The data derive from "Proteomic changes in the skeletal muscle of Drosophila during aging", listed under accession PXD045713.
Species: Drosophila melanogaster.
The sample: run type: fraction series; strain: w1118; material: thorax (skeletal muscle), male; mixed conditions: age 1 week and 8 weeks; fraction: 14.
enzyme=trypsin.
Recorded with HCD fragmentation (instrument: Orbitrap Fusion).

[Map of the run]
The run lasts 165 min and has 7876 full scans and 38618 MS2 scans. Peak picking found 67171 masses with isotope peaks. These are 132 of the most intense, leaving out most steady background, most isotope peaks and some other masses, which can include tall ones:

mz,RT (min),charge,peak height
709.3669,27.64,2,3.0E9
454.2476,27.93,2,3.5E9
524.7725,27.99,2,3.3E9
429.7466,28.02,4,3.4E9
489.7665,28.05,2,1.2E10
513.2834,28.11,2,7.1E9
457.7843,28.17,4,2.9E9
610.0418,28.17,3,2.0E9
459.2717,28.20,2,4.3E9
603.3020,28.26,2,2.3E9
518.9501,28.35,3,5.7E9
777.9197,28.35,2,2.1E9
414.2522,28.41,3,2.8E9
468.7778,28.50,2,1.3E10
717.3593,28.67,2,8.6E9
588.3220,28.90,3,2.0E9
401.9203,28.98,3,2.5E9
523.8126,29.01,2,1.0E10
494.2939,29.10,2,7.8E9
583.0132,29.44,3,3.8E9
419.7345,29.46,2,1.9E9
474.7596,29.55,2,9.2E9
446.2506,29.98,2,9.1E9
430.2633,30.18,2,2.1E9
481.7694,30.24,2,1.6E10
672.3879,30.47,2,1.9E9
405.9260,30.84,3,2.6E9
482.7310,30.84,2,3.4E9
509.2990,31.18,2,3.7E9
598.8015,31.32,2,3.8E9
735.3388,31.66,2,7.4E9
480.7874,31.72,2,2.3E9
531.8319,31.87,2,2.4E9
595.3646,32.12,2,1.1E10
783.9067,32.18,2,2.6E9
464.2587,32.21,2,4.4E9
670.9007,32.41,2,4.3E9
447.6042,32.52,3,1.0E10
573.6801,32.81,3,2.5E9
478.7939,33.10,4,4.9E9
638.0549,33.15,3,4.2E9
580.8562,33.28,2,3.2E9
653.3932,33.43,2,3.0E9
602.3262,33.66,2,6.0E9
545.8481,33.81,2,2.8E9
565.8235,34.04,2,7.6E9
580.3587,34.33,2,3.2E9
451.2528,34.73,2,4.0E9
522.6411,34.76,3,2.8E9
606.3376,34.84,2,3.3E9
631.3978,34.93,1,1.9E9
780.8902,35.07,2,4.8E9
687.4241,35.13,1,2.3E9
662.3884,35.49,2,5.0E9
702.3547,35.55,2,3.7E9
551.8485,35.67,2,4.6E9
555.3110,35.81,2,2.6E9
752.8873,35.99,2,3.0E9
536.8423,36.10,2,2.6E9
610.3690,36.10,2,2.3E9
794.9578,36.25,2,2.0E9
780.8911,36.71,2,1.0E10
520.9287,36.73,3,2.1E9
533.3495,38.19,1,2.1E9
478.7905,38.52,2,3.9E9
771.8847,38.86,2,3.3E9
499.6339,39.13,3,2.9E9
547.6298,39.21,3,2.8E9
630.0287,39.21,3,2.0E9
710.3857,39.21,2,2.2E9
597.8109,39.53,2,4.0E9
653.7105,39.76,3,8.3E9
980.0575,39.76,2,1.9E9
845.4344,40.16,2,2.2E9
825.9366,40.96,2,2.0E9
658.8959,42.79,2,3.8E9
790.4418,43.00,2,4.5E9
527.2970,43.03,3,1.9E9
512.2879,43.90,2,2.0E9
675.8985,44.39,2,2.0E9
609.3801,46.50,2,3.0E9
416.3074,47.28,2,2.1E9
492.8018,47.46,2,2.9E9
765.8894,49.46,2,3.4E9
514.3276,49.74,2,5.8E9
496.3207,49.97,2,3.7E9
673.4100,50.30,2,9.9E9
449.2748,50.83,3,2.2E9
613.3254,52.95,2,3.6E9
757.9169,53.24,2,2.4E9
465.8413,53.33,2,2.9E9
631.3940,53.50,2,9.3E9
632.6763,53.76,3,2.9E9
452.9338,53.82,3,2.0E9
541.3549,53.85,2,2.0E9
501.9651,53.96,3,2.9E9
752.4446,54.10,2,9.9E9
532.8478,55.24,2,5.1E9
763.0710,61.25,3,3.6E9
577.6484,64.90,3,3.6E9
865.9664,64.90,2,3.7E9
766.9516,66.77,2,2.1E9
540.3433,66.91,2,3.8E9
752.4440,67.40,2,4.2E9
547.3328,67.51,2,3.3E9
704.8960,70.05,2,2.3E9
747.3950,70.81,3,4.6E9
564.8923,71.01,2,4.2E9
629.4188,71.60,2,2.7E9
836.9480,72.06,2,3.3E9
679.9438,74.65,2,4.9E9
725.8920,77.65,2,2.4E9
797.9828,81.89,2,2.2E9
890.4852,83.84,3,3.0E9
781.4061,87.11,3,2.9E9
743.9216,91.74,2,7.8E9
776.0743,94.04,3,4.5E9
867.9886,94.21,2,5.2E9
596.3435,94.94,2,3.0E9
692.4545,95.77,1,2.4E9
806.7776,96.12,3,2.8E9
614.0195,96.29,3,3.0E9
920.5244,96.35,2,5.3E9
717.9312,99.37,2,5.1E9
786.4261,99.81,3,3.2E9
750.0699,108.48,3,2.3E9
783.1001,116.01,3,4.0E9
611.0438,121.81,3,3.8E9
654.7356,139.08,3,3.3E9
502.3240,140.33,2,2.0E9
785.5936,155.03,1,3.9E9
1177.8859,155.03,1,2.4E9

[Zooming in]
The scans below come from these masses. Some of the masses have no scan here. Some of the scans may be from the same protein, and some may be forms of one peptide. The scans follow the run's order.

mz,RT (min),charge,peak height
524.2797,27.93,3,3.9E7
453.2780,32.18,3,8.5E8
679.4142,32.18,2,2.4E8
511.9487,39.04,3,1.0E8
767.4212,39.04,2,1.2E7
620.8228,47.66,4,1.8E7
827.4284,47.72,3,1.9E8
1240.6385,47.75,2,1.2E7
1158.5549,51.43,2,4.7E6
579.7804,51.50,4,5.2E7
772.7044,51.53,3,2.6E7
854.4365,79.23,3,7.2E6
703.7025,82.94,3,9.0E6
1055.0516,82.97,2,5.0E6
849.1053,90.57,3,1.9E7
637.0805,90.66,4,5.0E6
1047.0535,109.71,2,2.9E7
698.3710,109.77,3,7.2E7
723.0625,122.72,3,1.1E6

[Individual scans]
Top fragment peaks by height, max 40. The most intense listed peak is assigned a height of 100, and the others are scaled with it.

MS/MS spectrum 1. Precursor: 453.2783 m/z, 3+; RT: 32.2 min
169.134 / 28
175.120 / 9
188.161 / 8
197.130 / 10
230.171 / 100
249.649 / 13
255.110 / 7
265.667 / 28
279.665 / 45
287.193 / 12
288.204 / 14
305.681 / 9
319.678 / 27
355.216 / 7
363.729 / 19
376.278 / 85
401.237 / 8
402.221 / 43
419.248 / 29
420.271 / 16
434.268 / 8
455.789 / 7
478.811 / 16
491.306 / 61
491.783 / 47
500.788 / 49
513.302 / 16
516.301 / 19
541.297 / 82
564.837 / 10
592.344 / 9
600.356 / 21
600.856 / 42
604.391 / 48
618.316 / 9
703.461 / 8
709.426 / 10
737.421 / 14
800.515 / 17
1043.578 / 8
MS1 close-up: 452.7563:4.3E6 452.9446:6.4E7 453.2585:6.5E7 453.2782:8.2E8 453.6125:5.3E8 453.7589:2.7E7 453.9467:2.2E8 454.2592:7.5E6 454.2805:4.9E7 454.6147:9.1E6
Rank 1: [TMT6plex]-GDRPVLDK[TMT6plex] - 99%
Ions assigned:
mz,ion
376.278,y1
491.306,y2
604.391,y3
703.461,y4
800.515,y5
478.811,y6^2
287.193,b1
402.221,b2
279.665,b3^2
434.268,b6^2
491.783,b7^2
541.297,b3-NH3
319.678,b4-NH3^2
737.421,b5-NH3
169.134,int PV-CO
197.130,int PV
230.171,intact tag

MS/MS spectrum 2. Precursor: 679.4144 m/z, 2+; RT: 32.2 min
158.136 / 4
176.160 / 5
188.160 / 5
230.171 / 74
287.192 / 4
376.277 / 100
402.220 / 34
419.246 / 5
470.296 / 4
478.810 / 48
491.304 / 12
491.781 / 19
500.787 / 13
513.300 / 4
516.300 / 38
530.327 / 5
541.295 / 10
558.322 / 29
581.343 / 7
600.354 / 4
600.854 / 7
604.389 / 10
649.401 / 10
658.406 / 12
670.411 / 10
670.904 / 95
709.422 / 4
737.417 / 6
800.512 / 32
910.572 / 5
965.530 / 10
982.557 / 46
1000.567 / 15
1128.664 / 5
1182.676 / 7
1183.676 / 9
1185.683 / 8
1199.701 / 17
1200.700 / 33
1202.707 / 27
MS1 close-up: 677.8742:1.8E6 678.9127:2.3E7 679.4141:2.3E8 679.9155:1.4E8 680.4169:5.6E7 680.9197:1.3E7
The same neutral mass as scan 1, in a different charge state and at about the same time. Shared peaks include that scan's b1, b2, b7^2, y1, y2, y3, y5 and y6^2.
Rank 1: [TMT6plex]-GDRPVLDK[TMT6plex] - 99%
Ions assigned:
mz,ion
376.277,y1
491.304,y2
604.389,y3
800.512,y5
478.810,y6^2
287.192,b1
402.220,b2
558.322,b3
982.557,b7
491.781,b7^2
470.296,y6-NH3^2
541.295,b3-NH3
737.417,b5-NH3
965.530,b7-NH3
530.327,a3
670.411,precursor-H2O^2
670.904,precursor-NH3^2
230.171,intact tag

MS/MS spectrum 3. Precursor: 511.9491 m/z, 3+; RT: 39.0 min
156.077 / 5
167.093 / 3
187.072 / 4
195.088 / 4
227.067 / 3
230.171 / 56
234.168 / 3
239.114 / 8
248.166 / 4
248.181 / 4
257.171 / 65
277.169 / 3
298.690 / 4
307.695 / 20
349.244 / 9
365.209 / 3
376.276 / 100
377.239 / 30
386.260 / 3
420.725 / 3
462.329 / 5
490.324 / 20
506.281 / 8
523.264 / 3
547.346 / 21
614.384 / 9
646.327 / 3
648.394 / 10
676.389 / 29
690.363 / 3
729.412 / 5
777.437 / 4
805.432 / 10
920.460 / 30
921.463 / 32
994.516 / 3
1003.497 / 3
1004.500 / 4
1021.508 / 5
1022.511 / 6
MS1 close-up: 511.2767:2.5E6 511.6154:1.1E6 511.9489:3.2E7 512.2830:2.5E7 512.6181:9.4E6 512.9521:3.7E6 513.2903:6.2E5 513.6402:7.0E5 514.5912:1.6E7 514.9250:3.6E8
Rank 1: [TMT6plex]-FIGEEDTHK[TMT6plex] - 99%
Ions assigned:
mz,ion
376.276,y1
257.171,y2^2
614.384,y3
307.695,y3^2
729.412,y4
365.209,y4^2
377.239,b1
490.324,b2
547.346,b3
676.389,b4
805.432,b5
920.460,b6
1021.508,b7
298.690,y3-H2O^2
420.725,y5-H2O^2
1003.497,b7-H2O
349.244,a1
462.329,a2
648.394,a4
777.437,a5
187.072,int GE
239.114,int TH
230.171,intact tag
921.463,b6 13C

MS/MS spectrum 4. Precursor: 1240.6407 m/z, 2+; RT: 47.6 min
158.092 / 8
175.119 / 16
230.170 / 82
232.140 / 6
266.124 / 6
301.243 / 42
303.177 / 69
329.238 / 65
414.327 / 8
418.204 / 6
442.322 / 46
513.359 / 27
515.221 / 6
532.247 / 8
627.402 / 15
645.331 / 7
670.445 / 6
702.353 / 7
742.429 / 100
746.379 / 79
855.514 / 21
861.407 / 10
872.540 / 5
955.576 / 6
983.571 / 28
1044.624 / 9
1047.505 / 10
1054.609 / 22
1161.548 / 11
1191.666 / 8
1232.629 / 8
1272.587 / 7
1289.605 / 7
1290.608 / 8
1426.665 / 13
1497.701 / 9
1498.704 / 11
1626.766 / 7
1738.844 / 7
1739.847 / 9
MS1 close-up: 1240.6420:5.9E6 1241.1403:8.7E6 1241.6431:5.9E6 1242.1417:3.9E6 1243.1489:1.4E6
Rank 1: [TMT6plex]-VLANDIQAHQNSVDTLNDAGR - 99%
Ions assigned:
mz,ion
175.119,y1
232.140,y2
303.177,y3
418.204,y4
532.247,y5
645.331,y6
746.379,y7
861.407,y8
1047.505,y10
1161.548,y11
1289.605,y12
1426.665,y13
1497.701,y14
1738.844,y16
329.238,b1
442.322,b2
513.359,b3
627.402,b4
742.429,b5
855.514,b6
983.571,b7
1054.609,b8
1191.666,b9
158.092,y1-NH3
515.221,y5-NH3
1272.587,y12-NH3
301.243,a1
414.327,a2
955.576,a7
266.124,int HQ
230.170,intact tag
1290.608,y12 13C
1498.704,y14 13C
1739.847,y16 13C

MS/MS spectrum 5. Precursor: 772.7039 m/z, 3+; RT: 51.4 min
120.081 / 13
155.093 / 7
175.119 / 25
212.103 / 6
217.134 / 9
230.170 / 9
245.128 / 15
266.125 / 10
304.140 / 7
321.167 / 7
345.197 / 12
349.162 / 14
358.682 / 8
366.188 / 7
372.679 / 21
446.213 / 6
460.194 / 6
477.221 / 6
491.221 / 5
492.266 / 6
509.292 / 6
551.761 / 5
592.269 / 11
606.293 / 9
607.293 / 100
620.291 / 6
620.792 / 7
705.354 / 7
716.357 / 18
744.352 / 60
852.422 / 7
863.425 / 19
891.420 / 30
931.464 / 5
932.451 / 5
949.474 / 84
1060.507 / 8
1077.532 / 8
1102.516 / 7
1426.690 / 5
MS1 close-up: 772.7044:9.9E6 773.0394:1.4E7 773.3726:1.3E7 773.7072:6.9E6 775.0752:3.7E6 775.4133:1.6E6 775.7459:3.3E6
Rank 1: [TMT6plex]-DFDHFPNHQPFITSNDR - 99%
Ions assigned:
mz,ion
175.119,y1
491.221,y4
592.269,y5
705.354,y6
852.422,y7
949.474,y8
1077.532,y9
345.197,b1
492.266,b2
607.293,b3
744.352,b4
372.679,b4^2
891.420,b5
446.213,b5^2
1102.516,b7
551.761,b7^2
620.291,b8^2
931.464,y8-H2O
932.451,y8-NH3
1060.507,y9-NH3
716.357,a4
863.425,a5
212.103,int PN
217.134,int FP-CO
245.128,int FP
266.125,int HQ
349.162,int PNH
477.221,int PNHQ
120.081,F immonium
230.170,intact tag
620.792,b8^2 13C

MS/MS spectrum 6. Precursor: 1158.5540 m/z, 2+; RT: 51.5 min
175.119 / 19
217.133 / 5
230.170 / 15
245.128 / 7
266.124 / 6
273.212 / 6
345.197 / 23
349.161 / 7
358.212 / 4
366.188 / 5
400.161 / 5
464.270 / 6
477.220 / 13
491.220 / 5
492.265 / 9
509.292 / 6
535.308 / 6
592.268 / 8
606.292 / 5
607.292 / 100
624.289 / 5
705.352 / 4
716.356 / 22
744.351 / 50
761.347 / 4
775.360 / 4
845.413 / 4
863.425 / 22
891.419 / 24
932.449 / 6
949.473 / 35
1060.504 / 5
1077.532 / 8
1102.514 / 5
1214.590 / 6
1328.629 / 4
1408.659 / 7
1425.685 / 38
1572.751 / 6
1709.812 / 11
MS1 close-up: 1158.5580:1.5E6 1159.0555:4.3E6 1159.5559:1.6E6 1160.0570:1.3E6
Same neutral mass as scan 5, in a different charge state and at about the same time. The peaks in common include scan 5's b5, b7, y1, y4, y5, y6, y8 and y9.
Rank 1: [TMT6plex]-DFDHFPNHQPFITSNDR - 99%
Ions assigned:
mz,ion
175.119,y1
491.220,y4
592.268,y5
705.352,y6
949.473,y8
1077.532,y9
1214.590,y10
1328.629,y11
1425.685,y12
1572.751,y13
1709.812,y14
345.197,b1
492.265,b2
607.292,b3
744.351,b4
891.419,b5
1102.514,b7
932.449,y8-NH3
1060.504,y9-NH3
1408.659,y12-NH3
464.270,a2
716.356,a4
863.425,a5
217.133,int FP-CO
245.128,int FP
266.124,int HQ
349.161,int PNH
358.212,int PFI
400.161,int FDH
477.220,int PNHQ
230.170,intact tag

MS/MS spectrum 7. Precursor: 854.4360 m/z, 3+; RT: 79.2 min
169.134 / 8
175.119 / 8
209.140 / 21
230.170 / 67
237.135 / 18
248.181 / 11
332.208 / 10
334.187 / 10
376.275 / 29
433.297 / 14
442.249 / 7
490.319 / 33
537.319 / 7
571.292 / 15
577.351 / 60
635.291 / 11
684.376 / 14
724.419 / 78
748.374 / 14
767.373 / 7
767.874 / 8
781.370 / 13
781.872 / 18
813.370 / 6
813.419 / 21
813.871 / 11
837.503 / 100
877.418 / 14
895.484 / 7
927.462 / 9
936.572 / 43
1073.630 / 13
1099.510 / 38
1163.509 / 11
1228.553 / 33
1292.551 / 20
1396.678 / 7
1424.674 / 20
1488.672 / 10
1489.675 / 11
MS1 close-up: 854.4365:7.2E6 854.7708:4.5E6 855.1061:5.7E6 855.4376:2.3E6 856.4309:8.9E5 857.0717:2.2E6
Rank 1: [TMT6plex]-M[Oxidation]EELENGDEPVHVLFSGGK[TMT6plex] - 99%
Ions assigned:
mz,ion
376.275,y1
433.297,y2
490.319,y3
577.351,y4
724.419,y5
837.503,y6
936.572,y7
1073.630,y8
537.319,y8^2
635.291,b3
748.374,b4
877.418,b5
1163.509,b8
1292.551,b9
1488.672,b11
813.370,b12^2
442.249,b2-CH4SO
571.292,b3-CH4SO
684.376,b4-CH4SO
813.419,b5-CH4SO
927.462,b6-CH4SO
1099.510,b8-CH4SO
1228.553,b9-CH4SO
1424.674,b11-CH4SO
209.140,int VH-CO
237.135,int VH
334.187,int PVH
230.170,intact tag
813.871,b12^2 13C
1489.675,b11 13C

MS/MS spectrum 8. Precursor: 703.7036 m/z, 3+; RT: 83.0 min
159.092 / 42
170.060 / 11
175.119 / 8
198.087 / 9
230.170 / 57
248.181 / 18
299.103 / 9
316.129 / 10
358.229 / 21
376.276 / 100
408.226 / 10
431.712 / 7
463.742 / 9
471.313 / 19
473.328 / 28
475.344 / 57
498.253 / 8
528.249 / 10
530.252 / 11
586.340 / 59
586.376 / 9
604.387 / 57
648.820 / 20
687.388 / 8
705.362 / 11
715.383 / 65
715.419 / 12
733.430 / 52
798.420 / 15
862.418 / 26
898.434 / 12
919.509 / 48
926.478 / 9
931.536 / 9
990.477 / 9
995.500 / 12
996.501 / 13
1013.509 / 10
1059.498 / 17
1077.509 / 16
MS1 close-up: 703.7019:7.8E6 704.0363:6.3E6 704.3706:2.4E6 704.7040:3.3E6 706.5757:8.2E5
Rank 1: [TMT6plex]-QLDEM[Oxidation]QSIWEEVK[TMT6plex] - 99%
Ions assigned:
mz,ion
376.276,y1
475.344,y2
604.387,y3
733.430,y4
919.509,y5
358.229,b1
471.313,b2
586.340,b3
715.383,b4
862.418,b5
990.477,b6
1077.509,b7
586.376,y3-H2O
715.419,y4-H2O
798.420,b5-CH4SO
926.478,b6-CH4SO
1013.509,b7-CH4SO
1059.498,b7-H2O
687.388,a4
316.129,int WE
159.092,W immonium
230.170,intact tag

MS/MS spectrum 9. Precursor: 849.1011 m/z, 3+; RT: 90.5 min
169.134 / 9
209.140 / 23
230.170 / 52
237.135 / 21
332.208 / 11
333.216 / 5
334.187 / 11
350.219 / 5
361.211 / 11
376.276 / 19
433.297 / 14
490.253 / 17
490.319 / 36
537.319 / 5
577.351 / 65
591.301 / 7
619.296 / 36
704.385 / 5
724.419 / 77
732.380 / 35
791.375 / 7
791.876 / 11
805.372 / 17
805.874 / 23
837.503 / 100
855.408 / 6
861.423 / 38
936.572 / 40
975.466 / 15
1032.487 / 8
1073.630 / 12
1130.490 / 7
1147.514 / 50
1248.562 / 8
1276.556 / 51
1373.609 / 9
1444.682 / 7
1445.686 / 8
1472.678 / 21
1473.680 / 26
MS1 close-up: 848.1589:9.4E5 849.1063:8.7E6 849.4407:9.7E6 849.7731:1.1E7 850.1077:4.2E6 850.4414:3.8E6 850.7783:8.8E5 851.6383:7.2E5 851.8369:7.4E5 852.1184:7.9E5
Compared with scan 7, the neutral mass is about 16.00 Da lighter. Shared peaks include that scan's y2, y3, y4, y5, y6, y7, y8 and y8^2. Shifted by that mass: that scan's b3 to 619.296, b4 to 732.380, b5 to 861.423, b8 to 1147.514, b9 to 1276.556.
Rank 1: [TMT6plex]-MEELENGDEPVHVLFSGGK[TMT6plex] - 90%
Ions assigned:
mz,ion
376.276,y1
433.297,y2
490.319,y3
577.351,y4
724.419,y5
837.503,y6
936.572,y7
1073.630,y8
537.319,y8^2
361.211,b1
490.253,b2
619.296,b3
732.380,b4
861.423,b5
975.466,b6
1032.487,b7
1147.514,b8
1276.556,b9
1373.609,b10
1472.678,b11
805.372,b12^2
1130.490,b8-NH3
333.216,a1
591.301,a3
704.385,a4
1248.562,a9
1444.682,a11
209.140,int VH-CO
237.135,int VH
334.187,int PVH
350.219,int HVL
230.170,intact tag
805.874,b12^2 13C
1445.686,a11 13C
1473.680,b11 13C

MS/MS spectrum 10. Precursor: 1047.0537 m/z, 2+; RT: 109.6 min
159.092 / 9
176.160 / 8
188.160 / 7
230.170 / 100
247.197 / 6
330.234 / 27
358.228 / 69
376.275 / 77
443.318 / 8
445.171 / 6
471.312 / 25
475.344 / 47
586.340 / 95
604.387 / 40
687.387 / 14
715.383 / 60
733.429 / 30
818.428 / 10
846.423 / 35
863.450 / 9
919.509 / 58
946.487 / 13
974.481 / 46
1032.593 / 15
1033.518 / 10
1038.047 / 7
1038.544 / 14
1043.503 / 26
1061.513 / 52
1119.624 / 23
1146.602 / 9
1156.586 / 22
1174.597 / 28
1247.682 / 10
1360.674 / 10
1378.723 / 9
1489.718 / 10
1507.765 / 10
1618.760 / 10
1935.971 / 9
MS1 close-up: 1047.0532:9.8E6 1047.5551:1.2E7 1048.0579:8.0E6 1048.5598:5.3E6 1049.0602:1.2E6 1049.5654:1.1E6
Compared with scan 8, this peptide measures about 16.00 Da lighter. The peaks in common include scan 8's b2, b3, b4, y1, y2, y3, y4 and y5. Shifted by that mass: that scan's b5 to 846.423, b6 to 974.481, b7 to 1061.513.
Rank 1: [TMT6plex]-QLDEMQSIWEEVK[TMT6plex] - 99%
Ions assigned:
mz,ion
376.275,y1
475.344,y2
604.387,y3
733.429,y4
919.509,y5
1032.593,y6
1119.624,y7
1247.682,y8
1378.723,y9
1507.765,y10
358.228,b1
471.312,b2
586.340,b3
715.383,b4
846.423,b5
974.481,b6
1061.513,b7
1174.597,b8
1360.674,b9
1489.718,b10
1618.760,b11
1043.503,b7-H2O
1156.586,b8-H2O
330.234,a1
443.318,a2
687.387,a4
818.428,a5
946.487,a6
1033.518,a7
1146.602,a8
1038.047,precursor-H2O^2
1038.544,precursor-NH3^2
445.171,int WEE
159.092,W immonium
230.170,intact tag

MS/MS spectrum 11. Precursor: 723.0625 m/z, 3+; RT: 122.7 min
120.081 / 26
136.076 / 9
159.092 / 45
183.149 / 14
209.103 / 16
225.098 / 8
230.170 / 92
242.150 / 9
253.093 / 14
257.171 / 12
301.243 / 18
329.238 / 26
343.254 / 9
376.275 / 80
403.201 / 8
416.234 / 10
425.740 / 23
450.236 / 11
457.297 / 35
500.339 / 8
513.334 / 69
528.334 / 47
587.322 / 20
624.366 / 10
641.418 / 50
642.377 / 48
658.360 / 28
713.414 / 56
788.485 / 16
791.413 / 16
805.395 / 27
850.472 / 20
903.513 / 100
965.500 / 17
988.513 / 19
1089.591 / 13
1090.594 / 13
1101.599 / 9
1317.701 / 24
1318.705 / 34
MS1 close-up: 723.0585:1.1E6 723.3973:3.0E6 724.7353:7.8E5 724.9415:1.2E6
Rank 1: [TMT6plex]-VQALFDWLDHAEHK[TMT6plex] - 99%
Ions assigned:
mz,ion
376.275,y1
513.334,y2
257.171,y2^2
642.377,y3
713.414,y4
850.472,y5
425.740,y5^2
965.500,y6
329.238,b1
457.297,b2
528.334,b3
641.418,b4
788.485,b5
903.513,b6
1089.591,b7
1317.701,b9
624.366,y3-H2O
301.243,a1
500.339,a3
209.103,int HA
225.098,int DH-CO
253.093,int DH
120.081,F immonium
159.092,W immonium
230.170,intact tag
1090.594,b7 13C
1318.705,b9 13C

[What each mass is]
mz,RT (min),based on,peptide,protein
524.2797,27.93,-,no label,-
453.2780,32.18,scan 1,[TMT6plex]-GDRPVLDK[TMT6plex],shot
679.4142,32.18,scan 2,[TMT6plex]-GDRPVLDK[TMT6plex],shot
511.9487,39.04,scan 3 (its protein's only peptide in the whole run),[TMT6plex]-FIGEEDTHK[TMT6plex],Inositol-1-monophosphatase (Q9VUW1) (rests on one peptide)
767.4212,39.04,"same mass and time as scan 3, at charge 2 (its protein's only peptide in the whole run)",[TMT6plex]-FIGEEDTHK[TMT6plex],Inositol-1-monophosphatase (Q9VUW1) (rests on one peptide)
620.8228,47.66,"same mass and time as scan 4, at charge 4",[TMT6plex]-VLANDIQAHQNSVDTLNDAGR,shot
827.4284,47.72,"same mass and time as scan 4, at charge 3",[TMT6plex]-VLANDIQAHQNSVDTLNDAGR,shot
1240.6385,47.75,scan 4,[TMT6plex]-VLANDIQAHQNSVDTLNDAGR,shot
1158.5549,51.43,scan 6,[TMT6plex]-DFDHFPNHQPFITSNDR,Cyp9b2
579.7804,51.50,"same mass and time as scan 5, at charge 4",[TMT6plex]-DFDHFPNHQPFITSNDR,Cyp9b2
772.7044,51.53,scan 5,[TMT6plex]-DFDHFPNHQPFITSNDR,Cyp9b2
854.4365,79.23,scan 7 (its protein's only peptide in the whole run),[TMT6plex]-M[Oxidation]EELENGDEPVHVLFSGGK[TMT6plex],Thioredoxin domain-containing protein 17 (Q9VMQ9) (rests on one peptide)
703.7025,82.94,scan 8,[TMT6plex]-QLDEM[Oxidation]QSIWEEVK[TMT6plex],shot
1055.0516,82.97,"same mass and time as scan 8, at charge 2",[TMT6plex]-QLDEM[Oxidation]QSIWEEVK[TMT6plex],shot
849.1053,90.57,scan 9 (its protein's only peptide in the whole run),[TMT6plex]-MEELENGDEPVHVLFSGGK[TMT6plex],Thioredoxin domain-containing protein 17 (Q9VMQ9) (rests on one peptide)
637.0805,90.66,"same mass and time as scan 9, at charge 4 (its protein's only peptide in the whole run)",[TMT6plex]-MEELENGDEPVHVLFSGGK[TMT6plex],Thioredoxin domain-containing protein 17 (Q9VMQ9) (rests on one peptide)
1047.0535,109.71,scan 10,[TMT6plex]-QLDEMQSIWEEVK[TMT6plex],shot
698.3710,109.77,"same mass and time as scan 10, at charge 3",[TMT6plex]-QLDEMQSIWEEVK[TMT6plex],shot
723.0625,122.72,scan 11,[TMT6plex]-VQALFDWLDHAEHK[TMT6plex],shot

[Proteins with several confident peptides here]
- Scans 1, 2, 4, 8, 10 and 11: 4 peptides of Short stop, isoform H (shot, A1Z9J3). These scans cover residues 7572-7592, 7934-7941, 8048-8060 and 8084-8097 of its 8805 residues.